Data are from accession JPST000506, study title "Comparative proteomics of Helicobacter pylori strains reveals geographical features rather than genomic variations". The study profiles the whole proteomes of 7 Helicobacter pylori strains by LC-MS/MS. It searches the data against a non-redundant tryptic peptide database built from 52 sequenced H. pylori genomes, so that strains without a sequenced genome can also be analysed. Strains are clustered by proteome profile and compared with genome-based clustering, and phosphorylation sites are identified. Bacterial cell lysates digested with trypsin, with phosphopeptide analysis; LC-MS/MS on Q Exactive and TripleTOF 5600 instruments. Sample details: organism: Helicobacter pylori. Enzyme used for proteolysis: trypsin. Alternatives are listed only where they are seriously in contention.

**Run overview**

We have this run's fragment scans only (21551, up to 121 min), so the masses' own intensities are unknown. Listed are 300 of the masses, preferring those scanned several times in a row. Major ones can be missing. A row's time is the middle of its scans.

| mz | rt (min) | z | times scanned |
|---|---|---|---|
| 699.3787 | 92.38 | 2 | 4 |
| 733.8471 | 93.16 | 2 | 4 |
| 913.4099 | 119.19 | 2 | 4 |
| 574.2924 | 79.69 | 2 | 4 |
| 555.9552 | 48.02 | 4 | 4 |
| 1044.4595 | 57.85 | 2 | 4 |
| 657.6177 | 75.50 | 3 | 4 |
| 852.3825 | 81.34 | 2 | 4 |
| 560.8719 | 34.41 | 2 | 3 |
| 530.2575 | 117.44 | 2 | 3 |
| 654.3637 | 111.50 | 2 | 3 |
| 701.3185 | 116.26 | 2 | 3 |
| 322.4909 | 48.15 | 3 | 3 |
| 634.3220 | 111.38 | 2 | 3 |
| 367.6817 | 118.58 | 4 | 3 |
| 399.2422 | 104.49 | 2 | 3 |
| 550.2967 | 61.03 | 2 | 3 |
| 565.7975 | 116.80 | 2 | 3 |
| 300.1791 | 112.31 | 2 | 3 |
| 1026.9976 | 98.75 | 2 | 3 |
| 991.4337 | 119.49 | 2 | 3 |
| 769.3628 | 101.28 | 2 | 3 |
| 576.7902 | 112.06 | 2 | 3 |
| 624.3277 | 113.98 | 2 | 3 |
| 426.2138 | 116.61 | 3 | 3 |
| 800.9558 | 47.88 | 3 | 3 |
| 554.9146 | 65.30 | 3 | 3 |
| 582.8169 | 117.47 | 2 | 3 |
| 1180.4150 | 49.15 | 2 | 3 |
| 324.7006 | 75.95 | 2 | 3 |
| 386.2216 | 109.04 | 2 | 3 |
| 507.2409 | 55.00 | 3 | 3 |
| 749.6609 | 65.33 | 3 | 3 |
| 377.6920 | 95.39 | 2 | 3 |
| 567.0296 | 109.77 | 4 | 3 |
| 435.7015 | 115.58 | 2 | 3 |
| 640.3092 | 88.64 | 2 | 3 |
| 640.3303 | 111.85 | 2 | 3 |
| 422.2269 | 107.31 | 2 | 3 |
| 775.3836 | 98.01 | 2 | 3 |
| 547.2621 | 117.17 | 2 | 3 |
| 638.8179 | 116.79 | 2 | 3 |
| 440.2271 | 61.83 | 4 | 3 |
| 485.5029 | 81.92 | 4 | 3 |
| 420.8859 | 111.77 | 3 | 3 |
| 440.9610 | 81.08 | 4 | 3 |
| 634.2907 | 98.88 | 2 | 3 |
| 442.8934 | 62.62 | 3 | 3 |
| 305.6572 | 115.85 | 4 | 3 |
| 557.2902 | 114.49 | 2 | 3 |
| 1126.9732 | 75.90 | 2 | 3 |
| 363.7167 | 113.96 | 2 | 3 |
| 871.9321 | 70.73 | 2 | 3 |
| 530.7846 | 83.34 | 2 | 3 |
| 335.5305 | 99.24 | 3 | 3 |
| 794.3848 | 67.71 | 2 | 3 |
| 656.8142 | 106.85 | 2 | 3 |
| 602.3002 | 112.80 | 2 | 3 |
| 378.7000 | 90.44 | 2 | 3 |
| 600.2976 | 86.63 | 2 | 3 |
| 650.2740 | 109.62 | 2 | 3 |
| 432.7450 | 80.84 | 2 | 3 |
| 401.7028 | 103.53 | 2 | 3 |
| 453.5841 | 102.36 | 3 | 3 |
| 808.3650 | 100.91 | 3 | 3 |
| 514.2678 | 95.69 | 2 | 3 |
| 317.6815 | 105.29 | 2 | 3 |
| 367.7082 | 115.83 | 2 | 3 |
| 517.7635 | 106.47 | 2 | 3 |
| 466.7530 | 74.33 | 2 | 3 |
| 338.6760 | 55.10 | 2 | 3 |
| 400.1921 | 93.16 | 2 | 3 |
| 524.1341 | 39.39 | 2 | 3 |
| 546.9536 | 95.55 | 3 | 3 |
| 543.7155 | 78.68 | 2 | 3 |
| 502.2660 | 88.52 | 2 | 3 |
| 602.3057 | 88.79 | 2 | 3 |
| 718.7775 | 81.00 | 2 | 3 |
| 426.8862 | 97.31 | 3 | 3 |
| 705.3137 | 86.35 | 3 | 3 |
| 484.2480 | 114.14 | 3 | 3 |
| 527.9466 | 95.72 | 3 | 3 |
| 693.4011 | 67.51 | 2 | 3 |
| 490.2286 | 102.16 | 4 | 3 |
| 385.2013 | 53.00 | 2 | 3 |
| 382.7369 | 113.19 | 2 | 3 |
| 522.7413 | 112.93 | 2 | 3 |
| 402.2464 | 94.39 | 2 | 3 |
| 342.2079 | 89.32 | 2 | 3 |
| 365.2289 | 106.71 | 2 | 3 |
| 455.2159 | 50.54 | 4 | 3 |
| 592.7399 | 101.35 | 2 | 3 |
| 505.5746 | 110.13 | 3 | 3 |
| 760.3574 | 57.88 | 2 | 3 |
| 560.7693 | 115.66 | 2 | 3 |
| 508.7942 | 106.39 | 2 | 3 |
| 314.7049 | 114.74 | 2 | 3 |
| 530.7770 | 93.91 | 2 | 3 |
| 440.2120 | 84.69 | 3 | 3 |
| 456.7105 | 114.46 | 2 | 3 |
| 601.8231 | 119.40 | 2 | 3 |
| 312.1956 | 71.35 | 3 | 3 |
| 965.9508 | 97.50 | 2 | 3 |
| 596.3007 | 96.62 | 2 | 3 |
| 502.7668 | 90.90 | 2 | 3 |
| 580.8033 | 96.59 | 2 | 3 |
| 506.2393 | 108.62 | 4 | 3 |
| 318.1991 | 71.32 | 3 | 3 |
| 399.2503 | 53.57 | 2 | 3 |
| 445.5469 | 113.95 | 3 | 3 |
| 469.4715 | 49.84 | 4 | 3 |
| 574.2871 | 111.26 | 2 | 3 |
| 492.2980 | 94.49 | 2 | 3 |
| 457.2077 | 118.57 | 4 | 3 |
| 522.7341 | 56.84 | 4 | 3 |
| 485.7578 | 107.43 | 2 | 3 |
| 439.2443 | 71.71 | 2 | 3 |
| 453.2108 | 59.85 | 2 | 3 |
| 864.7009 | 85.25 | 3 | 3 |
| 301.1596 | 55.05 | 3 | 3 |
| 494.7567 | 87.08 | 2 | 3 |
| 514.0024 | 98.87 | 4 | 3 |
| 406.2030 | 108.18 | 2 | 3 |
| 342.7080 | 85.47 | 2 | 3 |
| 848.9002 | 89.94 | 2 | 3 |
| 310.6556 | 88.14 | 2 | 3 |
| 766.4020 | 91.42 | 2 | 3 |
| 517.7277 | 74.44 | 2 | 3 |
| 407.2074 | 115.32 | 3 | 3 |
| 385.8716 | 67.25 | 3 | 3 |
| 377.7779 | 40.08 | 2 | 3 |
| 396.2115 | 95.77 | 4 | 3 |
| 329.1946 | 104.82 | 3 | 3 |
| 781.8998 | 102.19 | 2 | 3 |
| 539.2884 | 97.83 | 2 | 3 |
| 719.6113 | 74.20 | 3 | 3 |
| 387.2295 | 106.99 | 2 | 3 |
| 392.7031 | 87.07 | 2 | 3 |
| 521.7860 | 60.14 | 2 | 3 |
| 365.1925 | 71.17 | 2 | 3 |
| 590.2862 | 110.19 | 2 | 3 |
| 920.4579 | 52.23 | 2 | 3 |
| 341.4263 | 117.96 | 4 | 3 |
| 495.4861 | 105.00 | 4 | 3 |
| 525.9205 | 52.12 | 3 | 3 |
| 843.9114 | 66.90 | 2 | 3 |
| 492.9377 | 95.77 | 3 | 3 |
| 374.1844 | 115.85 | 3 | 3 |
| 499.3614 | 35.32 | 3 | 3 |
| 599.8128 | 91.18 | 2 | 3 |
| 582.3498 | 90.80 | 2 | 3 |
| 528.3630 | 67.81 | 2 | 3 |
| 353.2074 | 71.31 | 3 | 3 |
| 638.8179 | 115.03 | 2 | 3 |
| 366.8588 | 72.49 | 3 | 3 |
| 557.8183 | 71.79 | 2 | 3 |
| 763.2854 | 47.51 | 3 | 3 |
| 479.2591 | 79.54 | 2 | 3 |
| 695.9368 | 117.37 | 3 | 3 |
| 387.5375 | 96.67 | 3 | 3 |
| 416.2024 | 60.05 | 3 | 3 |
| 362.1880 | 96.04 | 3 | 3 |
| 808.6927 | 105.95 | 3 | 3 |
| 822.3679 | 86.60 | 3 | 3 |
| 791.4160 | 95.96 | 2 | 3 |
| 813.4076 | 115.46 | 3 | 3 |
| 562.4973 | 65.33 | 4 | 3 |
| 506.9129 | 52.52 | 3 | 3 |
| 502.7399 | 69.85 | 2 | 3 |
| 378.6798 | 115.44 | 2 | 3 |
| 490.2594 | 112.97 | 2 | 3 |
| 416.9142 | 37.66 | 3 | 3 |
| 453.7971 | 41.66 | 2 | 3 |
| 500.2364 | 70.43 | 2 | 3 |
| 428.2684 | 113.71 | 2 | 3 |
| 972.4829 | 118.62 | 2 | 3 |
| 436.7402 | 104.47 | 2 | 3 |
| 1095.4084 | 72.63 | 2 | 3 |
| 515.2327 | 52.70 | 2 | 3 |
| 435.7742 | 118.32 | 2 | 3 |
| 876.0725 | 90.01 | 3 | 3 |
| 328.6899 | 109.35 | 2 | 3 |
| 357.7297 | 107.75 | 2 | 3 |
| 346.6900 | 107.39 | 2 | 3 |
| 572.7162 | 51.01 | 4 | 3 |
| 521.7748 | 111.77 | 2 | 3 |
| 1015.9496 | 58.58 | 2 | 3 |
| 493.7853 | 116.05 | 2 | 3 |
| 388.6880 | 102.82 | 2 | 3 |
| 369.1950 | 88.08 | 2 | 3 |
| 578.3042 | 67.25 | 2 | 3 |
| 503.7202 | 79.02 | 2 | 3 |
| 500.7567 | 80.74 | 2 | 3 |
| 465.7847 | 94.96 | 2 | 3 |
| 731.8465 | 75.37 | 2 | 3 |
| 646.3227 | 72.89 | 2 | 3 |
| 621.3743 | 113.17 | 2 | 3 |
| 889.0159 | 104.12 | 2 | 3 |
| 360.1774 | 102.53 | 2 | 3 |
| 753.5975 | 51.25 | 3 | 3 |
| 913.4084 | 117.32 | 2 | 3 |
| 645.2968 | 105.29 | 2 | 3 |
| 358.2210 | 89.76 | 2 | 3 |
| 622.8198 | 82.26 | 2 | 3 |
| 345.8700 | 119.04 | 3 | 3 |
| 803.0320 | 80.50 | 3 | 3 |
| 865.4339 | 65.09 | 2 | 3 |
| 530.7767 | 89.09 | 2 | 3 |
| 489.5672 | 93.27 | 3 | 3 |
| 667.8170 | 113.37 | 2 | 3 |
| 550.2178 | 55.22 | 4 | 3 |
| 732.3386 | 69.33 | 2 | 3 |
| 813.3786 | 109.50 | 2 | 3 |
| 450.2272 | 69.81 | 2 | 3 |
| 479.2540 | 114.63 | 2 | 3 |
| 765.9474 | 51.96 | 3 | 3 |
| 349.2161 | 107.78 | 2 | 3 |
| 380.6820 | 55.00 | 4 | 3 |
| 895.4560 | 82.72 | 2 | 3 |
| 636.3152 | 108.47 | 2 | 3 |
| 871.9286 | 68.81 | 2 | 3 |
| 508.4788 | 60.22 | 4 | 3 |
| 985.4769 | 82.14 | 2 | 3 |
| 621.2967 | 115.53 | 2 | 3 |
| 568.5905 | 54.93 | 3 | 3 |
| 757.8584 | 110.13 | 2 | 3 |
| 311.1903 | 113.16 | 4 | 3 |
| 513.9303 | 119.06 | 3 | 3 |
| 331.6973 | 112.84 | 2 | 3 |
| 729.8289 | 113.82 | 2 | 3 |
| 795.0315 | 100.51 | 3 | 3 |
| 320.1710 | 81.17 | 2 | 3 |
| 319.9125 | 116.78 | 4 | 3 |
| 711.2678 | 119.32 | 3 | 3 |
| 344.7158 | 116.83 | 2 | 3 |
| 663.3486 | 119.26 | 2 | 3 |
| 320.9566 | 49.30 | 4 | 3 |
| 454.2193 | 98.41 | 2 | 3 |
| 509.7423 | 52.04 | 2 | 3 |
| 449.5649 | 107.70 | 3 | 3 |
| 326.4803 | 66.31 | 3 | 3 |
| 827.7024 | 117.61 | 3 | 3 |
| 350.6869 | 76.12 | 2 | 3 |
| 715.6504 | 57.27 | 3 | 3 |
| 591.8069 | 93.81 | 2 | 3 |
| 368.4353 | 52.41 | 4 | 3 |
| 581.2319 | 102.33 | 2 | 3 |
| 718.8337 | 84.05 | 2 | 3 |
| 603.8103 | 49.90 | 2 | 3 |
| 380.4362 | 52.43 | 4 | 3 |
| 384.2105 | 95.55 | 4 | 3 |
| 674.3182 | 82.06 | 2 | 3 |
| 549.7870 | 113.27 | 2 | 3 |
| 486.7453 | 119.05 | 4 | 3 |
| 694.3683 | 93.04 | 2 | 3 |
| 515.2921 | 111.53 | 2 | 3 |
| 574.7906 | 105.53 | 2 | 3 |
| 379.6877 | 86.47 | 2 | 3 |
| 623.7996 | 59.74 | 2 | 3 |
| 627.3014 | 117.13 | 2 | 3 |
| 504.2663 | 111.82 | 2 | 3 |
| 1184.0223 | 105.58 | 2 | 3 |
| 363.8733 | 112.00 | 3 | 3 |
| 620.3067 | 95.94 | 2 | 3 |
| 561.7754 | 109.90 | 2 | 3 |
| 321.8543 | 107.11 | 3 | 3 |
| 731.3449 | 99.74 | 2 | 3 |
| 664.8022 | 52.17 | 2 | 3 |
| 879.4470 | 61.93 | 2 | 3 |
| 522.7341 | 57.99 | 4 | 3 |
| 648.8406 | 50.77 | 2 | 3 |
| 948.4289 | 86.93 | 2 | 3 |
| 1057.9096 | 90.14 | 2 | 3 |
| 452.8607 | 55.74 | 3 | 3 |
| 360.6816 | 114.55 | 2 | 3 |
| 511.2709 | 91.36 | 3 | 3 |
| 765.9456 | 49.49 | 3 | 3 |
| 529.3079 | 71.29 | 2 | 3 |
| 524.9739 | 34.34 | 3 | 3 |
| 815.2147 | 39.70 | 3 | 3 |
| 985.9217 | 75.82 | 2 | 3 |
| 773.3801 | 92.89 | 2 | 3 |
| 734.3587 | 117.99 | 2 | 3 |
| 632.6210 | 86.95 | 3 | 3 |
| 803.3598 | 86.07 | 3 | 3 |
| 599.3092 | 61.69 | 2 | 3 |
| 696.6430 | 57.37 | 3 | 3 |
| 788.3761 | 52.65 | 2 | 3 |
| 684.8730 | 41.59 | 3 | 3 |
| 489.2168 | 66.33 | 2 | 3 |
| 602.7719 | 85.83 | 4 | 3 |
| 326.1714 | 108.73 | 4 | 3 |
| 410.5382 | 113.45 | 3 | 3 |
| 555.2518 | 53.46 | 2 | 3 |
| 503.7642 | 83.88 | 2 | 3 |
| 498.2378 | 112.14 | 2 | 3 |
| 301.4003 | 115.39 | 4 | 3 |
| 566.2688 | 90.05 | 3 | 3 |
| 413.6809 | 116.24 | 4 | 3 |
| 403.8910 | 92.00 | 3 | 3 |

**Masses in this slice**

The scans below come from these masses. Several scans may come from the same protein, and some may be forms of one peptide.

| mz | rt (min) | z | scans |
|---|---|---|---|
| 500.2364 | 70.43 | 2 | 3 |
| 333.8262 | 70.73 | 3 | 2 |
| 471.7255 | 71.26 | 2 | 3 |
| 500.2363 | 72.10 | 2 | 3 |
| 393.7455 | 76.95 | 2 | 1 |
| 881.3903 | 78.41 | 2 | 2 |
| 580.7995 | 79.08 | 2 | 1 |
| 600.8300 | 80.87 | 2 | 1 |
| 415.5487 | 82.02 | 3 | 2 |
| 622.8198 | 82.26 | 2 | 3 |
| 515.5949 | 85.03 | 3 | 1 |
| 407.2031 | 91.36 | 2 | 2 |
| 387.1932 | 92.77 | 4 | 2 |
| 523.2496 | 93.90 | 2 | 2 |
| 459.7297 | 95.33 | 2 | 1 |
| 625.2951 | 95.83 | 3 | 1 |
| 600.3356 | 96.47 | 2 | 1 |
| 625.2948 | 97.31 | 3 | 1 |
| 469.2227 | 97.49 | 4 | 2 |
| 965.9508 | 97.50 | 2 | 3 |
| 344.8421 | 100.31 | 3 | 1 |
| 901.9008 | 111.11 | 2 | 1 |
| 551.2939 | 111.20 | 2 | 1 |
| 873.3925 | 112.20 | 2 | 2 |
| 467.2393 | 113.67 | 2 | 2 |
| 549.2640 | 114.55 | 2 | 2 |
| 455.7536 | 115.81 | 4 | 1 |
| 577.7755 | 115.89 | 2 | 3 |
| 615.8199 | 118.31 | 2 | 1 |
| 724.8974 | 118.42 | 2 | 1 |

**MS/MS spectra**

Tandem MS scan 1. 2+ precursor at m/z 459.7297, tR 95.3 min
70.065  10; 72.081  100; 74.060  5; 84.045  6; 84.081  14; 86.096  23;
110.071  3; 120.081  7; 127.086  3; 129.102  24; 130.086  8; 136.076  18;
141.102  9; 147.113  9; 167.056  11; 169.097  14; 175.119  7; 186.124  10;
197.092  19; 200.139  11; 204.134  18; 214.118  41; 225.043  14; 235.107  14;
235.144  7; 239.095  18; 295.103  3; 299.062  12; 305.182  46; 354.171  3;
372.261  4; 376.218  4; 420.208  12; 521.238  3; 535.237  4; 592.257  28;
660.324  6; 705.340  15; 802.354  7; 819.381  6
Peptide call: VNLGDD[Carbamidomethyl]TK, 20%; VNLGDDTK[Carbamidomethyl], 10%; anything else, 70%
The peaks do not settle the modification site.
From: Polyisoprenoid-binding protein (BB451_01510, A0A0S1XMA8), if the peptide is right
Ions assigned, assuming the first: y1 +K at 147.113, y3 +D[Carbamidomethyl]T at 420.208, y4 +D at 535.237, y5 +G at 592.257, y6 +L at 705.340, y7 +N at 819.381, b2 +VN at 214.118, y1-18 at 129.102, y1-17 at 130.086, y7-17 at 802.354, b2-17 at 197.092, a2 at 186.124, immonium V at 72.081, immonium T at 74.060, immonium K-17 at 84.081, immonium L/I at 86.096

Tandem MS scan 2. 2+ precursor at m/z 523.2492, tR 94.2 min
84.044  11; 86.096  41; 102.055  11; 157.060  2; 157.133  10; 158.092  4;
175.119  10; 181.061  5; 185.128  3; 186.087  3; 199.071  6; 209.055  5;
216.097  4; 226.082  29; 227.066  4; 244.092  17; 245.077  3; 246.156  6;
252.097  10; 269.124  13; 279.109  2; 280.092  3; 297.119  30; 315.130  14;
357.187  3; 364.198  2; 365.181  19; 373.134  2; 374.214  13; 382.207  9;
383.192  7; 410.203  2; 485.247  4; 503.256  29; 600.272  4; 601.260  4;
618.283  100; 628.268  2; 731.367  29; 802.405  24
Peptide call: ENAIDEQAR, 99%
From: Competence protein (AA973_05590, A0A024C9F8)
Ions assigned: y1 +R at 175.119, y2 +A at 246.156, y3 +Q at 374.214, y4 +E at 503.256, y5 +D at 618.283, y6 +I at 731.367, y7 +A at 802.405, b2 +EN at 244.092, b3 +A at 315.130, y1-17 at 158.092, y3-17 at 357.187, y4-18 at 485.247, y5-18 at 600.272, y5-17 at 601.260, b2-18 at 226.082, b2-17 at 227.066, b3-18 at 297.119, b4-18 at 410.203, a1 at 102.055, a2 at 216.097, int(AI-28) at 157.133, int(AI) at 185.128, int(NA) at 186.087, int(DE) at 245.077, int(DEQ) at 373.134, immonium E-18 at 84.044, immonium L/I at 86.096

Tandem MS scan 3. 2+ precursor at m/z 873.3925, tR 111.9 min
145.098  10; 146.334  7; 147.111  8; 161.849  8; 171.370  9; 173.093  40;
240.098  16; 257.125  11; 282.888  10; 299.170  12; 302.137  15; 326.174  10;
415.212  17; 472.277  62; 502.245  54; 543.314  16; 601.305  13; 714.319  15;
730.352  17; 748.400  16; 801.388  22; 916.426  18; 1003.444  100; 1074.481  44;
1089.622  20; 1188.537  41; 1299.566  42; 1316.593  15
Peptide call: TAEQQNASDAEVSHMK, 99%
From: DUF465 domain-containing protein (AA973_05620, A0A024C2Q9)
Ions assigned: y1 +K at 147.111, y3 +HM at 415.212, y4 +S at 502.245, y5 +V at 601.305, y6 +E at 730.352, y7 +A at 801.388, y8 +D at 916.426, y9 +S at 1003.444, y10 +A at 1074.481, y11 +N at 1188.537, y12 +Q at 1316.593, b2 +TA at 173.093, b3 +E at 302.137, y12-17 at 1299.566, y13-17(2+) at 714.319, a2 at 145.098, int(QQ) at 257.125

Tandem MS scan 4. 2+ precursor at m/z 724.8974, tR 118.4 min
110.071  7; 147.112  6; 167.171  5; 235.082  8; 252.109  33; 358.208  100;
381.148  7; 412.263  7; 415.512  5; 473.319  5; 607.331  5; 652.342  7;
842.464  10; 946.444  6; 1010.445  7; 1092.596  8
Peptide call: NHEILSLETHKK, 90%
From: Bifunctional diaminohydroxyphosphoribosylaminopyrimidine deaminase/5-amino-6-(5-phosphoribosylamino)uracil reductase (HGK51_07285, A0ABD7CE54)
Ions assigned: y1 +K at 147.112, y3 +HK at 412.263, y7 at 842.464, b2 +NH at 252.109, b3 +E at 381.148, b5 +IL at 607.331, b2-17 at 235.082, immonium H at 110.071

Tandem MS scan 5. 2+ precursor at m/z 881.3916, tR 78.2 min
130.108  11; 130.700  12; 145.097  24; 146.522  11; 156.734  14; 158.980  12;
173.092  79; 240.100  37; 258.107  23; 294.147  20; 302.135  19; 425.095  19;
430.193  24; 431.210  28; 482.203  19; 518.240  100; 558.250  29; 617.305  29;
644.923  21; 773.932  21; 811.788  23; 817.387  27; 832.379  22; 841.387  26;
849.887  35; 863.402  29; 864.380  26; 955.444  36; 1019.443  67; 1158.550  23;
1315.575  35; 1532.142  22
Against scan 3, this peptide measures about 16.00 Da heavier. Shared peaks include scan 3's b2 and b3. Moved by the same mass: scan 3's y3 to 431.210, y4 to 518.240, y5 to 617.305, y7 to 817.387, y9 to 1019.443.
Peptide call: TAEQQNASDAEVSHM[Oxidation]K, 99%
From: DUF465 domain-containing protein (AA973_05620, A0A024C2Q9)
Ions assigned: y2 +M[Oxidation]K at 294.147, y3 +H at 431.210, y4 +S at 518.240, y5 +V at 617.305, y7 +AE at 817.387, y9 +SD at 1019.443, b2 +TA at 173.092, b3 +E at 302.135, b4 +Q at 430.193, b5 +Q at 558.250, y9-64 at 955.444, y12-17 at 1315.575, a2 at 145.097, int(EQ-18) at 240.100, int(EQ) at 258.107

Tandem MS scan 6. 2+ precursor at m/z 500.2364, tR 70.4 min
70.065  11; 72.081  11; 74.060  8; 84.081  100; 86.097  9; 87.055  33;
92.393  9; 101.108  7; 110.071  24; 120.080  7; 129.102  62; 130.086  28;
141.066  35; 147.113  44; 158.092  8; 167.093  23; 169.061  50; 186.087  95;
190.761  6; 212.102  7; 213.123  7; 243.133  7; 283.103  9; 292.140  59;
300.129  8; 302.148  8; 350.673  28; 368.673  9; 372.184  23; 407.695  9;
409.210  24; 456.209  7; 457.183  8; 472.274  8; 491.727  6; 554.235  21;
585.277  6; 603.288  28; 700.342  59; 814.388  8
Peptide call: ANNPH[Carbamidomethyl]FDK, 75%; anything else, 25%
From: DUF465 domain-containing protein (AA973_05620, A0A024C2Q9), if the peptide is right
Ions assigned: y1 +K at 147.113, y3 +FD at 409.210, y4 +H[Carbamidomethyl] at 603.288, y4(2+) at 302.148, y5 +P at 700.342, y5(2+) at 350.673, y6 +N at 814.388, y6(2+) at 407.695, b2 +AN at 186.087, b3 +N at 300.129, y1-18 at 129.102, y1-17 at 130.086, y4-18 at 585.277, b2-17 at 169.061, b3-17 at 283.103, a2 at 158.092, prec-17(2+) at 491.727, int(NP) at 212.102, int(PH[Carbamidomethyl]) at 292.140, int(H[Carbamidomethyl]FD) at 457.183, int(PH[Carbamidomethyl]FD) at 554.235, immonium P at 70.065, immonium K-17 at 84.081, immonium N at 87.055, immonium K at 101.108, immonium H at 110.071, immonium F at 120.080

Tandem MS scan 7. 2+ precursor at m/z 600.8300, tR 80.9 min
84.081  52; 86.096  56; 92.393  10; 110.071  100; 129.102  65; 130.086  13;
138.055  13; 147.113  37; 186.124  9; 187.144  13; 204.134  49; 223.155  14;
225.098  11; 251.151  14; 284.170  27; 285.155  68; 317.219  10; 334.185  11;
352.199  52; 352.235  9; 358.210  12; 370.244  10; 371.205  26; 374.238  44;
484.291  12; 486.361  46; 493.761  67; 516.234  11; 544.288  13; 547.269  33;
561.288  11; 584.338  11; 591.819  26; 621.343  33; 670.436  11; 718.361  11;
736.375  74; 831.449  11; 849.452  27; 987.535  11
Peptide call: LTHIN[Deamidated]HISHK, 99%
From: Competence protein (AA973_05590, A0A024C9F8)
Ions assigned: y1 +K at 147.113, y2 +H at 284.170, y3 +S at 371.205, y4 +I at 484.291, y5 +H at 621.343, y6 +N[Deamidated] at 736.375, y7 +I at 849.452, y8(2+) +H at 493.761, y9(2+) +T at 544.288, b3 +LTH at 352.199, y1-18 at 129.102, y1-17 at 130.086, y6-18 at 718.361, y7-18 at 831.449, b3-18 at 334.185, a2 at 187.144, prec-18(2+) at 591.819, int(HI-28) at 223.155, int(SH) at 225.098, int(HI) at 251.151, immonium K-17 at 84.081, immonium L/I at 86.096, immonium H at 110.071

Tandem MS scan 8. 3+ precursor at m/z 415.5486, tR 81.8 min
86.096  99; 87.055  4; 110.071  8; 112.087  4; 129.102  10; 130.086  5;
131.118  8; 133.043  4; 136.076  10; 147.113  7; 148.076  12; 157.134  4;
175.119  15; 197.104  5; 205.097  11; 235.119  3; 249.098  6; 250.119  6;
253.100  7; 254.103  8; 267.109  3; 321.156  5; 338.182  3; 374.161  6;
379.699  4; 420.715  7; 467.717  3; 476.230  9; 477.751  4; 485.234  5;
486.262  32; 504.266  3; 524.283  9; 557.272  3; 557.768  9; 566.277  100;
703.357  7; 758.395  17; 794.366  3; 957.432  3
Peptide call: IC[Carbamidomethyl]GRPHSVYR, 99%
From: Small ribosomal subunit protein uS14 (rpsZ, P56021)
Ions assigned: y1 +R at 175.119, y2 +Y at 338.182, y4 +SV at 524.283, y6 +PH at 758.395, y6(2+) at 379.699, y8(2+) +GR at 486.262, y9(2+) +C[Carbamidomethyl] at 566.277, y2-17 at 321.156, y8-17(2+) at 477.751, y9-18(2+) at 557.272, y9-17(2+) at 557.768, b4-18(2+) at 235.119, int(C[Carbamidomethyl]GR) at 374.161, immonium L/I at 86.096, immonium H at 110.071, immonium R-17 at 112.087, immonium C(cam) at 133.043, immonium Y at 136.076

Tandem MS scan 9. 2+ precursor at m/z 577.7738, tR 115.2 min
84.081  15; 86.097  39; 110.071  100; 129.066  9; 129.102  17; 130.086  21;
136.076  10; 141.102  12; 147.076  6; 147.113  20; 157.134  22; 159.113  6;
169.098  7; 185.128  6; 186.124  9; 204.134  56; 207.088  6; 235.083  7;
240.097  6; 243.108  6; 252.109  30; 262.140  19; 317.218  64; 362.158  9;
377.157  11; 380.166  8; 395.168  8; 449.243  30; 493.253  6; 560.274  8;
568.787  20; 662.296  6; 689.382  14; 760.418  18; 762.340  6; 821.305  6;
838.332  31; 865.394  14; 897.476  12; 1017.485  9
Peptide call: unidentified

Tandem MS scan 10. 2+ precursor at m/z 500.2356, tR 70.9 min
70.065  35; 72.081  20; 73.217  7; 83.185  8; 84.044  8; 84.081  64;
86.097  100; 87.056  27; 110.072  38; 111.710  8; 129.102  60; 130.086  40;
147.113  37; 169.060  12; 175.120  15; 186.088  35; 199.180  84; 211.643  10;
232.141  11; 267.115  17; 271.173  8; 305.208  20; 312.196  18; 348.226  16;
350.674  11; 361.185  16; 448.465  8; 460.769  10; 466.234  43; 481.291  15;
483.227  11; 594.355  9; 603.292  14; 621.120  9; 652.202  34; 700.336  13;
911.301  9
Peptide call: ANNPHFD[Carbamidomethyl]K, 60%; ANNPH[Carbamidomethyl]FDK, 15%; anything else, 25%
The peaks do not settle the modification site.
From: DUF465 domain-containing protein (AA973_05620, A0A024C2Q9), if the peptide is right
Ions assigned, assuming the first: y1 +K at 147.113, y3 +FD[Carbamidomethyl] at 466.234, y4 +H at 603.292, y5 +P at 700.336, y5(2+) at 350.674, b2 +AN at 186.088, y1-18 at 129.102, y1-17 at 130.086, b2-17 at 169.060, immonium P at 70.065, immonium K-17 at 84.081, immonium N at 87.056, immonium H at 110.072

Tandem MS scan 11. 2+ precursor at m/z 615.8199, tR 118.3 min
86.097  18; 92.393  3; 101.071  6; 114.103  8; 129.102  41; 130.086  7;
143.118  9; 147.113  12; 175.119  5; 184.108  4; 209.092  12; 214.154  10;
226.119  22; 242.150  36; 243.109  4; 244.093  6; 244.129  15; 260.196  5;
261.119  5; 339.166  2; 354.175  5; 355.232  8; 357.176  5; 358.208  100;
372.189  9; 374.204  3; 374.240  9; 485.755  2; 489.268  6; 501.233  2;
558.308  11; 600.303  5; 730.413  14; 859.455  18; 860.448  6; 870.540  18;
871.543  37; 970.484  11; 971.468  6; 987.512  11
Peptide call: DKQEIQDNLK, 99%
From: tRNA uridine 5-carboxymethylaminomethyl modification enzyme MnmG (mnmG, P56138)
Ions assigned: y1 +K at 147.113, y2 +L at 260.196, y3 +N at 374.240, y4 +D at 489.268, y6 +IQ at 730.413, y7 +E at 859.455, y8 +Q at 987.512, y9(2+) +K at 558.308, b2 +DK at 244.129, b3 +Q at 372.189, b4 +E at 501.233, y1-18 at 129.102, y1-17 at 130.086, y5-17 at 600.303, y8-17 at 970.484, b2-18 at 226.119, b3-18 at 354.175, int(IQD) at 357.176, immonium L/I at 86.097, immonium Q at 101.071

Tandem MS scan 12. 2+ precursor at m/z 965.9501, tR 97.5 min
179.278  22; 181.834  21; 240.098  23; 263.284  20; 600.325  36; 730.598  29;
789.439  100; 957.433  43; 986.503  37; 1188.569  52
Peptide call: TAEQQNASDAEVSH[Carbamidomethyl]MKK, 20%; TAEQQNASDAEVSHMK[Carbamidomethyl]K, 10%; TAEQQNASDAE[Carbamidomethyl]VSHMKK, 5%; anything else, 65%
The peaks do not settle the modification site.
From: DUF465 domain-containing protein (AA973_05620, A0A024C2Q9), if the peptide is right
Ions assigned, assuming the first: y4 at 600.325, y8 at 986.503, y10 +SD at 1188.569, prec-17(2+) at 957.433

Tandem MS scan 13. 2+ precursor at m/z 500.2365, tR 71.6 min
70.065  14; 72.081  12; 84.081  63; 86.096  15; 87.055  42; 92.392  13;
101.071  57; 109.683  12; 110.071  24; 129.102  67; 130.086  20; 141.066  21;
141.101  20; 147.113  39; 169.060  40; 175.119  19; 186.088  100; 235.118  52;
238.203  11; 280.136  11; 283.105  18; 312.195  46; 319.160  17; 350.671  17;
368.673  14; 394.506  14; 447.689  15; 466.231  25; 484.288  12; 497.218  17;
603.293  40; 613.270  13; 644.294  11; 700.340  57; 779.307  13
Peptide call: ANNPHFD[Carbamidomethyl]K, 90%
From: DUF465 domain-containing protein (AA973_05620, A0A024C2Q9)
Ions assigned: y1 +K at 147.113, y2 +D[Carbamidomethyl] at 319.160, y3 +F at 466.231, y4 +H at 603.293, y5 +P at 700.340, y5(2+) at 350.671, b2 +AN at 186.088, y1-18 at 129.102, y1-17 at 130.086, b2-17 at 169.060, b3-17 at 283.105, int(PH) at 235.118, immonium P at 70.065, immonium K-17 at 84.081, immonium N at 87.055, immonium H at 110.071

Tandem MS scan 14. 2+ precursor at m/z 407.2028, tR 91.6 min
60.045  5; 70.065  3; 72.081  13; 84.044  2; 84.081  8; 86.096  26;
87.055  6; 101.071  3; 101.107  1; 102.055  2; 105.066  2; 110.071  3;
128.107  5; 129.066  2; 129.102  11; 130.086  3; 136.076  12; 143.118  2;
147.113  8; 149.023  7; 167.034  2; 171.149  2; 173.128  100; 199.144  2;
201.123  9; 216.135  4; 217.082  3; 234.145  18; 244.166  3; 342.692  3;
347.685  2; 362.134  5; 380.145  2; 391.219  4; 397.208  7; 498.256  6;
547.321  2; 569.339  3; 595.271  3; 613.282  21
Peptide call: SIDTYSK, 99%
From: Competence protein (AA973_05590, A0A024C9F8)
Ions assigned: y1 +K at 147.113, y2 +S at 234.145, y3 +Y at 397.208, y4 +T at 498.256, y5 +D at 613.282, b2 +SI at 201.123, y1-18 at 129.102, y1-17 at 130.086, y2-18 at 216.135, y5-18 at 595.271, a1 at 60.045, a2 at 173.128, int(DT) at 217.082, int(DTY-18) at 362.134, int(DTY) at 380.145, immonium K-17 at 84.081, immonium L/I at 86.096, immonium K at 101.107, immonium Y at 136.076

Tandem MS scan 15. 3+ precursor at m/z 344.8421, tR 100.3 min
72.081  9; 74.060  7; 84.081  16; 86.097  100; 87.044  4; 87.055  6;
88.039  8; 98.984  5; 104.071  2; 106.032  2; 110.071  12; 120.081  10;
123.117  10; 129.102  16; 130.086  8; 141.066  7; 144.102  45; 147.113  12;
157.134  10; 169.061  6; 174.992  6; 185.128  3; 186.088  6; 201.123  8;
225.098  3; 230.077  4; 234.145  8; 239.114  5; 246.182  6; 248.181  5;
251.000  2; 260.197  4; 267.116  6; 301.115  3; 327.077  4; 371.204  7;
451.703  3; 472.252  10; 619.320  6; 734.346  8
Peptide call: IANDFTHSK, 99%
From: a variant or close relative of Competence protein (AA973_05590, A0A024C9F8)
Ions assigned: y1 +K at 147.113, y1(2+) at 74.060, y2 +S at 234.145, y3 +H at 371.204, y4 +T at 472.252, y5 +F at 619.320, y6 +D at 734.346, b2 +IA at 185.128, y1-18 at 129.102, y1-17 at 130.086, y8-17(2+) at 451.703, a2 at 157.134, int(AN) at 186.088, int(HS) at 225.098, int(ND) at 230.077, int(TH) at 239.114, int(AND) at 301.115, immonium K-17 at 84.081, immonium L/I at 86.097, immonium N at 87.055, immonium D at 88.039, immonium H at 110.071, immonium F at 120.081

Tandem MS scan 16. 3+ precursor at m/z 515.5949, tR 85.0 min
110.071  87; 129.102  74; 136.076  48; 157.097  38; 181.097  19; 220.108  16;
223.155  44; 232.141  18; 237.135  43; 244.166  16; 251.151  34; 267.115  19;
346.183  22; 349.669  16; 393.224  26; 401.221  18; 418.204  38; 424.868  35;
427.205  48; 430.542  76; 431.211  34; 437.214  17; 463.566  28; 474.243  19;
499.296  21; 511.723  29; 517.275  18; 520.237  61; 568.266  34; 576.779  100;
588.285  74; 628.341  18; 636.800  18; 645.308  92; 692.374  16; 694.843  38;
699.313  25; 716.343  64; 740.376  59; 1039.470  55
Peptide call: GVVHIGEHQNQNGR, 99%
From: tRNA uridine 5-carboxymethylaminomethyl modification enzyme MnmG (mnmG, P56138)
Ions assigned: y2 +GR at 232.141, y3 +N at 346.183, y4 +Q at 474.243, y5 +N at 588.285, y6 +Q at 716.343, y7(2+) +H at 427.205, y9 +GE at 1039.470, y9(2+) at 520.237, y10(2+) +I at 576.779, y11(2+) +H at 645.308, y11(3+) at 430.542, y12(2+) +V at 694.843, y12(3+) at 463.566, b2 +GV at 157.097, b4 +VH at 393.224, b7 +IGE at 692.374, y6-17 at 699.313, y9-17(2+) at 511.723, y10-17(2+) at 568.266, y11-17(2+) at 636.800, a2 at 129.102, int(HI-28) at 223.155, int(VH) at 237.135, int(HI) at 251.151, int(HIGE) at 437.214, immonium H at 110.071

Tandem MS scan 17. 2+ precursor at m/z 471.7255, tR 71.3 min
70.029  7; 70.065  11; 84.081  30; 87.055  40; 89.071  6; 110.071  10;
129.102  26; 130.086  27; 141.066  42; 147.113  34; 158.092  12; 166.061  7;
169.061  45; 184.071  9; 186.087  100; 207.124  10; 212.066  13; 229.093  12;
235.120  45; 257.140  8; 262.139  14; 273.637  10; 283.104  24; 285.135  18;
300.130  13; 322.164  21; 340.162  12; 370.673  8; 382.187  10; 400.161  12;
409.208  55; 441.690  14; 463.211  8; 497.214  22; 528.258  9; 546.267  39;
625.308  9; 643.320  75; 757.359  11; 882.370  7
Compared with scan 13, this peptide measures about 57.02 Da lighter. Shared peaks include scan 13's b2 and y1. Shifted by that mass, divided by the ion's charge: scan 13's y2 to 262.139, y3 to 409.208, y4 to 546.267, y5 to 643.320, y5(2+) to 322.164.
Peptide call: ANNPHFDK, 99%
From: DUF465 domain-containing protein (AA973_05620, A0A024C2Q9)
Ions assigned: y1 +K at 147.113, y2 +D at 262.139, y3 +F at 409.208, y4 +H at 546.267, y4(2+) at 273.637, y5 +P at 643.320, y5(2+) at 322.164, y6 +N at 757.359, b2 +AN at 186.087, b3 +N at 300.130, y1-18 at 129.102, y1-17 at 130.086, y4-18 at 528.258, y5-18 at 625.308, y6-17(2+) at 370.673, b2-17 at 169.061, b3-17 at 283.104, a2 at 158.092, prec-17(2+) at 463.211, int(PH-28) at 207.124, int(NN) at 229.093, int(PH) at 235.120, int(HF-28) at 257.140, int(HF) at 285.135, int(PHF) at 382.187, int(HFD) at 400.161, int(PHFD) at 497.214, immonium P at 70.065, immonium K-17 at 84.081, immonium N at 87.055, immonium H at 110.071

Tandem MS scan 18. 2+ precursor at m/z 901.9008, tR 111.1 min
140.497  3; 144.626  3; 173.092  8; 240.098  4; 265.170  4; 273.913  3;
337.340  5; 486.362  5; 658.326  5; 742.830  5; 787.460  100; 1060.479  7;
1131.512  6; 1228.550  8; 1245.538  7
Peptide call: TAEQQNASDAEVSH[Carbamidomethyl]MK, 25%; TAEQQNASDAEVSHM[Carbamidomethyl]K, 5%; anything else, 70%
The peaks do not settle the modification site.
From: DUF465 domain-containing protein (AA973_05620, A0A024C2Q9), if the peptide is right
Ions assigned, assuming the first: y5 at 658.326, y9 at 1060.479, y10 +A at 1131.512, y11 +N at 1245.538, b2 +TA at 173.092, y11-17 at 1228.550, y13-17(2+) at 742.830

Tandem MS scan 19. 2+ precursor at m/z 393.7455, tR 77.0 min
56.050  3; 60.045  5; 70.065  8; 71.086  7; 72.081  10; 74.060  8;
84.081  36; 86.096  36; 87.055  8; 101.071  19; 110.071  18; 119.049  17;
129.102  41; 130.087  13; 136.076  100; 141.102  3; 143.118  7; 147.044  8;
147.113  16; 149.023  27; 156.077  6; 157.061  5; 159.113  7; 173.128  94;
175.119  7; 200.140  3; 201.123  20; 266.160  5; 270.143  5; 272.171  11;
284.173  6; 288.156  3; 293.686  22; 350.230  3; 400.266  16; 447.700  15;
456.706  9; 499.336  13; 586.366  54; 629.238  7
Peptide call: SLSVKPR, 99%
From: Mechanosensitive ion channel family protein (DD751_01800, A0A496H713)
Ions assigned: y1 +R at 175.119, y2 +P at 272.171, y3 +K at 400.266, y4 +V at 499.336, y5 +S at 586.366, y5(2+) at 293.686, y6(2+) +L at 350.230, b2 +SL at 201.123, b3 +S at 288.156, b3-18 at 270.143, a1 at 60.045, a2 at 173.128, immonium P at 70.065, immonium V at 72.081, immonium K-17 at 84.081, immonium L/I at 86.096

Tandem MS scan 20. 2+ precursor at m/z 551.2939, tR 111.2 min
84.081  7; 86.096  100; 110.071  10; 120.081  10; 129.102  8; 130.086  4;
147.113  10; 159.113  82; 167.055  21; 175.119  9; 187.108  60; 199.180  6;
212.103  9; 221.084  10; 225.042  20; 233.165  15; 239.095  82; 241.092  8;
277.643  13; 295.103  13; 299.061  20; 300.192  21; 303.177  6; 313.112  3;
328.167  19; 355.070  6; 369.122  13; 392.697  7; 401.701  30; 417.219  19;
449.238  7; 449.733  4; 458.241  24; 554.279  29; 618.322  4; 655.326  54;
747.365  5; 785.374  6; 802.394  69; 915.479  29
Peptide call: SVIFTHNQR, 99%
From: a variant or close relative of Bifunctional diaminohydroxyphosphoribosylaminopyrimidine deaminase/5-amino-6-(5-phosphoribosylamino)uracil reductase (HGK51_07285, A0ABD7CE54)
Ions assigned: y1 +R at 175.119, y2 +Q at 303.177, y3 +N at 417.219, y4 +H at 554.279, y4(2+) at 277.643, y5 +T at 655.326, y5(2+) at 328.167, y6 +F at 802.394, y6(2+) at 401.701, y7 +I at 915.479, y7(2+) at 458.241, b2 +SV at 187.108, b3 +I at 300.192, y6-17 at 785.374, y6-18(2+) at 392.697, y7-18(2+) at 449.238, y7-17(2+) at 449.733, a2 at 159.113, immonium L/I at 86.096, immonium H at 110.071, immonium F at 120.081

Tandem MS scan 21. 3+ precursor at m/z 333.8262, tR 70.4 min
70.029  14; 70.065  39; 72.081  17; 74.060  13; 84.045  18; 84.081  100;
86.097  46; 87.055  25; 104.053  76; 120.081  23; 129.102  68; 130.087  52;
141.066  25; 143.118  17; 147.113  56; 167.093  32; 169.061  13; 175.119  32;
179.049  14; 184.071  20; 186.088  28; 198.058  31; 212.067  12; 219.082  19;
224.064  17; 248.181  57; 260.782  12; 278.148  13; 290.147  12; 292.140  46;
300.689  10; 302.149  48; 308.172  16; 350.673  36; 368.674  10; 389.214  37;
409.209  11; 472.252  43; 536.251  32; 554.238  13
Same neutral mass as scan 13, at another charge. A modification may sit on another residue here, which would move the fragments between the two sites. The peaks in common include scan 13's b2, y1 and y5(2+).
Peptide call: ANNPH[Carbamidomethyl]FDK, 90%
From: DUF465 domain-containing protein (AA973_05620, A0A024C2Q9)
Ions assigned: y1 +K at 147.113, y1(2+) at 74.060, y3 +FD at 409.209, y4(2+) +H[Carbamidomethyl] at 302.149, y5(2+) +P at 350.673, b2 +AN at 186.088, y1-18 at 129.102, y1-17 at 130.087, b2-17 at 169.061, int(PH[Carbamidomethyl]FD) at 554.238, immonium P at 70.065, immonium K-17 at 84.081, immonium N at 87.055, immonium F at 120.081

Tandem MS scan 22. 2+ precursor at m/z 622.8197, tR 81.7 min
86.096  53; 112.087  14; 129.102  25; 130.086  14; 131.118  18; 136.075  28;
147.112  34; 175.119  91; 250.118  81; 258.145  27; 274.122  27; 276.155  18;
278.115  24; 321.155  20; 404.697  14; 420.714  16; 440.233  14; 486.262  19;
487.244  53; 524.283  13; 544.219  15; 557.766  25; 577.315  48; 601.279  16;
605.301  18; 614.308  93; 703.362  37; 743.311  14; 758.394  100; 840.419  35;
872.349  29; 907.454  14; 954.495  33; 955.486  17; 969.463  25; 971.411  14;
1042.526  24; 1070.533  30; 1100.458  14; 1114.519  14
Same neutral mass as scan 8, at another charge and at about the same time. The peaks in common include that scan's y1, y4, y6 and y8(2+).
Peptide call: IC[Carbamidomethyl]GRPHSVYR, 99%
From: Small ribosomal subunit protein uS14 (rpsZ, P56021)
Ions assigned: y1 +R at 175.119, y4 +SVY at 524.283, y6 +PH at 758.394, y8(2+) +GR at 486.262, b2 +IC[Carbamidomethyl] at 274.122, b4 +GR at 487.244, b7(2+) +PHS at 404.697, b8 +V at 907.454, y2-17 at 321.155, y8-17 at 954.495, y9-17 at 1114.519, y9-17(2+) at 557.766, prec-17(2+) at 614.308, immonium L/I at 86.096, immonium R-17 at 112.087, immonium Y at 136.075

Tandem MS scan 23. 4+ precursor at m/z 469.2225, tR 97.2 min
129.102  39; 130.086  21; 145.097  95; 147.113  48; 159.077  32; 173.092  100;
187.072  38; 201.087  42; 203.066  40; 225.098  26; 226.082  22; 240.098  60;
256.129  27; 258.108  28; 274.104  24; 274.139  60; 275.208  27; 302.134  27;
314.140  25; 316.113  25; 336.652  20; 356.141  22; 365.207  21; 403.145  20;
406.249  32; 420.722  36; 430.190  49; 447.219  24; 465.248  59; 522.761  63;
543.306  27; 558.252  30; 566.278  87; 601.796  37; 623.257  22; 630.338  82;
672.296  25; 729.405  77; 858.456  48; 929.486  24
Compared with scan 3, this peptide measures about 128.09 Da heavier. Recurring here: that scan's b2, b3 and y1. Shifted by that mass: that scan's y3 to 543.306 (y4 here), y4 to 630.338 (y5 here), y5 to 729.405 (y6 here), y6 to 858.456 (y7 here), y7 to 929.486 (y8 here).
Peptide call: TAEQQNASDAEVSHMKK, 99%
From: DUF465 domain-containing protein (AA973_05620, A0A024C2Q9)
Ions assigned: y1 +K at 147.113, y2 +K at 275.208, y3 +M at 406.249, y4 +H at 543.306, y5 +S at 630.338, y6 +V at 729.405, y6(2+) at 365.207, y7 +E at 858.456, y8 +A at 929.486, y8(2+) at 465.248, y9(2+) +D at 522.761, y10(2+) +S at 566.278, y11(2+) +A at 601.796, b2 +TA at 173.092, b3 +E at 302.134, b4 +Q at 430.190, b5 +Q at 558.252, b6 +N at 672.296, y1-18 at 129.102, y1-17 at 130.086, y7-18(2+) at 420.722, a2 at 145.097, a3 at 274.139, int(AS) at 159.077, int(DA) at 187.072, int(AE) at 201.087, int(SD) at 203.066, int(SH) at 225.098, int(EQ-18) at 240.098, int(EQ) at 258.108, int(ASD) at 274.104, int(DAE) at 316.113, int(SHM) at 356.141, int(SDAE) at 403.145

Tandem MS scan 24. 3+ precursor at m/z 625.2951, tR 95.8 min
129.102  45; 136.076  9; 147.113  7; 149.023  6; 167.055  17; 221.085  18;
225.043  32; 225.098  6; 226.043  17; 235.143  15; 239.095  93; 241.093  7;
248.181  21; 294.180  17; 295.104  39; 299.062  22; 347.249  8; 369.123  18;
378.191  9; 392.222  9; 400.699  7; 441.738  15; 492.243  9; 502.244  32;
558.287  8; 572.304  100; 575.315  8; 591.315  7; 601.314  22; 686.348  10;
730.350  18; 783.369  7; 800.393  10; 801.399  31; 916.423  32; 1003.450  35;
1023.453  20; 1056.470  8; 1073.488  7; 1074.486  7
Against scan 3, this peptide measures about 128.09 Da heavier. Shared peaks include that scan's y1, y4, y5, y6, y7, y8, y9 and y10.
Peptide call: KTAEQQNASDAEVSHMK, 99%
From: DUF465 domain-containing protein (AA973_05620, A0A024C2Q9)
Ions assigned: y1 +K at 147.113, y4 +SHM at 502.244, y5 +V at 601.314, y6 +E at 730.350, y7 +A at 801.399, y8 +D at 916.423, y9 +S at 1003.450, y10 +A at 1074.486, b5 at 558.287, b6 +Q at 686.348, b7 +N at 800.393, b7(2+) at 400.699, b10 +ASD at 1073.488, y1-18 at 129.102, b7-17 at 783.369, b10-17 at 1056.470

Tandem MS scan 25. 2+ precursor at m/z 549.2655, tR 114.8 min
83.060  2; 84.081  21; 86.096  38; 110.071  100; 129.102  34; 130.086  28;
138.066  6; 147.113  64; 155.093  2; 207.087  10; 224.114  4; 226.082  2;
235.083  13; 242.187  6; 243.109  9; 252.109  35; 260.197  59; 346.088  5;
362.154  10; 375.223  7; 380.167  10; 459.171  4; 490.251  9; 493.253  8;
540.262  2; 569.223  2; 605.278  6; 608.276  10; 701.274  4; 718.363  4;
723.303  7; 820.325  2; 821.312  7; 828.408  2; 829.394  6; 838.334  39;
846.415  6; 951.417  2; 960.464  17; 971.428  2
Peptide call: HNQLDDDIK, 99%
From: DUF465 domain-containing protein (AA973_05620, A0A024C2Q9)
Ions assigned: y1 +K at 147.113, y2 +I at 260.197, y3 +D at 375.223, y4 +D at 490.251, y5 +D at 605.278, y6 +L at 718.363, y7 +Q at 846.415, y8 +N at 960.464, b2 +HN at 252.109, b3 +Q at 380.167, b4 +L at 493.253, b5 +D at 608.276, b6 +D at 723.303, b6(2+) at 362.154, b7 +D at 838.334, b8 +I at 951.417, y1-18 at 129.102, y1-17 at 130.086, y2-18 at 242.187, y7-18 at 828.408, y7-17 at 829.394, b2-17 at 235.083, b7-18 at 820.325, b7-17 at 821.312, a2 at 224.114, prec-18(2+) at 540.262, int(NQ) at 243.109, int(DDD) at 346.088, int(LDDD) at 459.171, immonium K-17 at 84.081, immonium L/I at 86.096, immonium H at 110.071

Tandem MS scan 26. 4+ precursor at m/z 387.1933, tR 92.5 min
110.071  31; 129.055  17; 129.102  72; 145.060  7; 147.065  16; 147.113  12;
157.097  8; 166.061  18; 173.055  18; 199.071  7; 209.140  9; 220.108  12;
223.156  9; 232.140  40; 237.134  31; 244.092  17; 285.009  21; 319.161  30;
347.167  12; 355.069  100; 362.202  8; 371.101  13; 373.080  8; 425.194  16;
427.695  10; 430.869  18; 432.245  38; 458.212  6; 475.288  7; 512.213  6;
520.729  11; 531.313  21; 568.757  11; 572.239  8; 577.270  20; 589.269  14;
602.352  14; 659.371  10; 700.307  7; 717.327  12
Relative to scan 16, the neutral mass is about 0.98 Da heavier. Recurring here: scan 16's b2 and y2. Shifted by that mass, divided by the ion's charge: that scan's y3 to 347.167, y5 to 589.269, y6 to 717.327, y7(2+) to 427.695, y9(2+) to 520.729.
Peptide call: GVVHIGEHQNQN[Deamidated]GR, 99%
From: tRNA uridine 5-carboxymethylaminomethyl modification enzyme MnmG (mnmG, P56138)
Ions assigned: y2 +GR at 232.140, y3 +N[Deamidated] at 347.167, y5 +NQ at 589.269, y6 +Q at 717.327, y7(2+) +H at 427.695, y9(2+) +GE at 520.729, y10(2+) +I at 577.270, y11(3+) +H at 430.869, b2 +GV at 157.097, y5-17 at 572.239, y6-17 at 700.307, y9-17(2+) at 512.213, y10-17(2+) at 568.757, a2 at 129.102, immonium H at 110.071

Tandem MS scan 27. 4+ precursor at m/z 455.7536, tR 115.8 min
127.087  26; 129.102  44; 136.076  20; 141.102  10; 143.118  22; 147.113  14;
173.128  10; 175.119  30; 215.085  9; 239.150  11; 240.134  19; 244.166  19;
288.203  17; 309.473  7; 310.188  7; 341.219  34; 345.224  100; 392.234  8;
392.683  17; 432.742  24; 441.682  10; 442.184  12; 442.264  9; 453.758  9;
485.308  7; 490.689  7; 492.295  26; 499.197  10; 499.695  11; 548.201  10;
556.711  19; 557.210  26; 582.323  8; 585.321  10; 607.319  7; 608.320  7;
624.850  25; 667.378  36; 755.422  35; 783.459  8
Peptide call: LSDQKPLDQKPQTPPK, 90%
From: a variant or close relative of Basal-body rod modification protein FlgD (flgD, A0A377RUD8)
Ions assigned: y1 +K at 147.113, y2 +P at 244.166, y3 +P at 341.219, y4 +T at 442.264, y6 +PQ at 667.378, y11(2+) at 624.850, y1-18 at 129.102, y8-17(2+) at 453.758, a2 at 173.128, int(PLDQK) at 582.323

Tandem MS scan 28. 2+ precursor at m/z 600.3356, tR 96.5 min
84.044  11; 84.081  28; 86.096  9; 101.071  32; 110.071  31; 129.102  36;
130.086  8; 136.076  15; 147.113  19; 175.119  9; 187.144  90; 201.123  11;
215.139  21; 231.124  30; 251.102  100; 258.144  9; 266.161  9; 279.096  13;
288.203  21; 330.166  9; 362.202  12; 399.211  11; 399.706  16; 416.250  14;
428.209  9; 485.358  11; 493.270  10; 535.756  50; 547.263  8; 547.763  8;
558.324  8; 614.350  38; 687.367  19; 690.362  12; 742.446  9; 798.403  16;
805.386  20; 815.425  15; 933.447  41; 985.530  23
Peptide call: LSEQKPIEQK, 20%; LSEQKPLEQK, 20%; ISEQKPIEQK, 20%; ISEQKPLEQK, 20%
Leucine and isoleucine cannot be told apart here.
From: Basal-body rod modification protein FlgD (flgD, A0A377RUD8)
Ions assigned, assuming the first: y1 +K at 147.113, y5 at 614.350, y6 +K at 742.446, b2 +LS at 201.123, b3 +E at 330.166, y1-18 at 129.102, y1-17 at 130.086, y2-17 at 258.144, immonium E-18 at 84.044, immonium K-17 at 84.081, immonium L/I at 86.096, immonium Q at 101.071

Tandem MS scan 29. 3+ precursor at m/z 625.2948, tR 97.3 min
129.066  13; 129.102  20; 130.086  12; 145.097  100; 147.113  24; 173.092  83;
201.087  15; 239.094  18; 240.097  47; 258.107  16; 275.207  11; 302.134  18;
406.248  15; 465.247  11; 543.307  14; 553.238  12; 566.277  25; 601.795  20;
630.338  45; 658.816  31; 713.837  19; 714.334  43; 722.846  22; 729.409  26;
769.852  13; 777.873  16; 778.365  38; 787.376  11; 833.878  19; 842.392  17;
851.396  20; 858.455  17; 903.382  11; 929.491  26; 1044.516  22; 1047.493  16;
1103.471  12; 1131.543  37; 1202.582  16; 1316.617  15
The same neutral mass as scan 23, at another charge and at about the same time. Recurring here: that scan's y4, y5, y6, y7, y8, y8(2+), y10(2+) and y11(2+).
Peptide call: TAEQQNASDAEVSHMKK, 99%
From: DUF465 domain-containing protein (AA973_05620, A0A024C2Q9)
Ions assigned: y1 +K at 147.113, y2 +K at 275.207, y3 +M at 406.248, y4 +H at 543.307, y5 +S at 630.338, y6 +V at 729.409, y7 +E at 858.455, y8 +A at 929.491, y8(2+) at 465.247, y9 +D at 1044.516, y10 +S at 1131.543, y10(2+) at 566.277, y11 +A at 1202.582, y11(2+) at 601.795, y12 +N at 1316.617, y12(2+) at 658.816, y13(2+) +Q at 722.846, y15(2+) +EQ at 851.396, b2 +TA at 173.092, b3 +E at 302.134, y1-18 at 129.102, y1-17 at 130.086, y13-18(2+) at 713.837, y13-17(2+) at 714.334, y14-18(2+) at 777.873, y14-17(2+) at 778.365, y15-18(2+) at 842.392, a2 at 145.097, int(AE) at 201.087, int(EQ-18) at 240.097, int(EQ) at 258.107

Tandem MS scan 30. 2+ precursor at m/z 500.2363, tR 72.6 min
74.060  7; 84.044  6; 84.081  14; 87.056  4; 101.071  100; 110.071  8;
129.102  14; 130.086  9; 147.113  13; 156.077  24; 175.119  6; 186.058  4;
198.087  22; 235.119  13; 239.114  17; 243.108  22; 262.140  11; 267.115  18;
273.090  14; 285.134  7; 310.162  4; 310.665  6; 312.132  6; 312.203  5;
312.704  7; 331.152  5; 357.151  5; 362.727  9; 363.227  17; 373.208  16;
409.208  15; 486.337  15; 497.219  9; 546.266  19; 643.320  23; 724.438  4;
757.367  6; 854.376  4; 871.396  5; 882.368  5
Relative to scan 17, this peptide measures about 57.02 Da heavier. Recurring here: scan 17's y1, y2, y3, y4, y5 and y6. Moved by the same mass: that scan's b2 to 243.108, b3 to 357.151.
Peptide call: [Carbamidomethyl]-ANNPHFDK, 90%
From: DUF465 domain-containing protein (AA973_05620, A0A024C2Q9)
Ions assigned: y1 +K at 147.113, y2 +D at 262.140, y3 +F at 409.208, y4 +H at 546.266, y5 +P at 643.320, y6 +N at 757.367, y7 +N at 871.396, b2 +[Carbamidomethyl]-AN at 243.108, b3 +N at 357.151, y1-18 at 129.102, y1-17 at 130.086, y7-17 at 854.376, a1 at 101.071, int(PH) at 235.119, int(HF) at 285.134, immonium K-17 at 84.081, immonium N at 87.056, immonium H at 110.071

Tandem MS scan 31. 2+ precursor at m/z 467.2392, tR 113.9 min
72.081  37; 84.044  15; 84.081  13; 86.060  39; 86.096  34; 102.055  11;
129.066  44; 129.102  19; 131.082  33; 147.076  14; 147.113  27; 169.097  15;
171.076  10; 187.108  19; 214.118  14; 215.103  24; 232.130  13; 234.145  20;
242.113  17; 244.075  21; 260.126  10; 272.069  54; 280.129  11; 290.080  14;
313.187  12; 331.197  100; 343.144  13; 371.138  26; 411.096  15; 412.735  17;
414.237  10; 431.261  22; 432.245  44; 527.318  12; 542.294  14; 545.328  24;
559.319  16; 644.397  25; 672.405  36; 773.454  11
Peptide call: EC[Carbamidomethyl]VLTPSK, 99%
From: a variant or close relative of tRNA uridine 5-carboxymethylaminomethyl modification enzyme MnmG (mnmG, P56138)
Ions assigned: y1 +K at 147.113, y2 +S at 234.145, y3 +P at 331.197, y4 +T at 432.245, y5 +L at 545.328, y6 +V at 644.397, b2 +EC[Carbamidomethyl] at 290.080, y1-18 at 129.102, y3-18 at 313.187, y4-18 at 414.237, y5-18 at 527.318, b2-18 at 272.069, b3-18 at 371.138, a1 at 102.055, immonium V at 72.081, immonium E-18 at 84.044, immonium K-17 at 84.081, immonium L/I at 86.096

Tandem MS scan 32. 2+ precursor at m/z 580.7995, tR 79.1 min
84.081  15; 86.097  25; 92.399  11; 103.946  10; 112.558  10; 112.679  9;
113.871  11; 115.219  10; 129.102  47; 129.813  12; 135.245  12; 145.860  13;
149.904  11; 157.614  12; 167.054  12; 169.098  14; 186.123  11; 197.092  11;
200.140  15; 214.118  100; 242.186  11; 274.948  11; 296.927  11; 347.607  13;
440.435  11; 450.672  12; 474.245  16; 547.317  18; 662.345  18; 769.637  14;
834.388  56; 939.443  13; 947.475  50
Peptide call: VNLGDDTK[Carbamidomethyl]NK, 35%; anything else, 65%
From: Polyisoprenoid-binding protein (BB451_01510, A0A0S1XMA8), if the peptide is right
Ions assigned: y4 at 547.317, y5 +D at 662.345, y7 +GD at 834.388, y8 +L at 947.475, y8(2+) at 474.245, b2 +VN at 214.118, y1-18 at 129.102, b2-17 at 197.092, a2 at 186.123, immonium K-17 at 84.081, immonium L/I at 86.097

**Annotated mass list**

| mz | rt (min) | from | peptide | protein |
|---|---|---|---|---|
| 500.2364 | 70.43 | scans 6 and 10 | ANNPH[Carbamidomethyl]FDK (uncertain) | DUF465 domain-containing protein (A0A024C2Q9), if the peptide is right |
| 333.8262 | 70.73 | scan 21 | ANNPH[Carbamidomethyl]FDK | DUF465 domain-containing protein (A0A024C2Q9) |
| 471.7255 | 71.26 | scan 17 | ANNPHFDK | DUF465 domain-containing protein (A0A024C2Q9) |
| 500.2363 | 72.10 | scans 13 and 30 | ANNPHFD[Carbamidomethyl]K | DUF465 domain-containing protein (A0A024C2Q9) |
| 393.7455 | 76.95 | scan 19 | SLSVKPR | Mechanosensitive ion channel family protein (A0A496H713) |
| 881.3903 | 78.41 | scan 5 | TAEQQNASDAEVSHM[Oxidation]K | DUF465 domain-containing protein (A0A024C2Q9) |
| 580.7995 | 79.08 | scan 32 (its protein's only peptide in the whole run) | VNLGDDTK[Carbamidomethyl]NK (only a guess) | Polyisoprenoid-binding protein (A0A0S1XMA8), if the peptide is right (rests on one peptide) |
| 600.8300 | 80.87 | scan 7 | LTHIN[Deamidated]HISHK | Competence protein (A0A024C9F8) |
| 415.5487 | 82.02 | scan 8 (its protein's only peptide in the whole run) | IC[Carbamidomethyl]GRPHSVYR | rpsZ (rests on one peptide) |
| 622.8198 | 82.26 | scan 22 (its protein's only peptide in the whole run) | IC[Carbamidomethyl]GRPHSVYR | rpsZ (rests on one peptide) |
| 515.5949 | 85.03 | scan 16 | GVVHIGEHQNQNGR | mnmG |
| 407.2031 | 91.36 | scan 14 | SIDTYSK | Competence protein (A0A024C9F8) |
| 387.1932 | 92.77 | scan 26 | GVVHIGEHQNQN[Deamidated]GR | mnmG |
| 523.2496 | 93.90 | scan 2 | ENAIDEQAR | Competence protein (A0A024C9F8) |
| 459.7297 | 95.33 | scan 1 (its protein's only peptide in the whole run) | VNLGDD[Carbamidomethyl]TK (only a guess) | Polyisoprenoid-binding protein (A0A0S1XMA8), if the peptide is right (rests on one peptide) |
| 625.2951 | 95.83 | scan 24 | KTAEQQNASDAEVSHMK | DUF465 domain-containing protein (A0A024C2Q9) |
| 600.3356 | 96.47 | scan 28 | LSEQKPIEQK (I or L uncertain) | flgD |
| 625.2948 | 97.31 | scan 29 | TAEQQNASDAEVSHMKK | DUF465 domain-containing protein (A0A024C2Q9) |
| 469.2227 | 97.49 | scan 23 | TAEQQNASDAEVSHMKK | DUF465 domain-containing protein (A0A024C2Q9) |
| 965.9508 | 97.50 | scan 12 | TAEQQNASDAEVSH[Carbamidomethyl]MKK (only a guess) | DUF465 domain-containing protein (A0A024C2Q9), if the peptide is right |
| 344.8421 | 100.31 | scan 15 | IANDFTHSK | a variant or close relative of Competence protein (A0A024C9F8) |
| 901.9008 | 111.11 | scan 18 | TAEQQNASDAEVSH[Carbamidomethyl]MK (only a guess) | DUF465 domain-containing protein (A0A024C2Q9), if the peptide is right |
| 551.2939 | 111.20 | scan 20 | SVIFTHNQR | a variant or close relative of Bifunctional diaminohydroxyphosphoribosylaminopyrimidine deaminase/5-amino-6-(5-phosphoribosylamino)uracil reductase (A0ABD7CE54) |
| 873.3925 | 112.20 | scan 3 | TAEQQNASDAEVSHMK | DUF465 domain-containing protein (A0A024C2Q9) |
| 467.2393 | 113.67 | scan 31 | EC[Carbamidomethyl]VLTPSK | a variant or close relative of mnmG |
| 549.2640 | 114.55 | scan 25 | HNQLDDDIK | DUF465 domain-containing protein (A0A024C2Q9) |
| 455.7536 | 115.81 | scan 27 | LSDQKPLDQKPQTPPK | a variant or close relative of flgD |
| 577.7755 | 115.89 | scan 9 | unlabelled | - |
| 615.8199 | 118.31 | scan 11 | DKQEIQDNLK | mnmG |
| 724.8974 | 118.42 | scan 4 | NHEILSLETHKK | Bifunctional diaminohydroxyphosphoribosylaminopyrimidine deaminase/5-amino-6-(5-phosphoribosylamino)uracil reductase (A0ABD7CE54) |

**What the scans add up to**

- Scans 2, 7, 14 and 15: 4 peptides of Competence protein (AA973_05590, A0A024C9F8) or of its close relatives.
- Scans 3, 5, 13, 17, 21, 23, 24, 25, 29 and 30: 5 peptides of DUF465 domain-containing protein (AA973_05620, A0A024C2Q9). These scans cover residues 14-21 and 26-51 of its 76 residues. Scans 6, 10, 12 and 18 may belong here too.
- Scans 4 and 20: 2 peptides of Bifunctional diaminohydroxyphosphoribosylaminopyrimidine deaminase/5-amino-6-(5-phosphoribosylamino)uracil reductase (HGK51_07285, A0ABD7CE54) or of its close relatives.
- Scans 11, 16, 26 and 31: 3 peptides of tRNA uridine 5-carboxymethylaminomethyl modification enzyme MnmG (mnmG, P56138) or of its close relatives.
- Scans 27 and 28: 2 peptides of Basal-body rod modification protein FlgD (flgD, A0A377RUD8) or of its close relatives.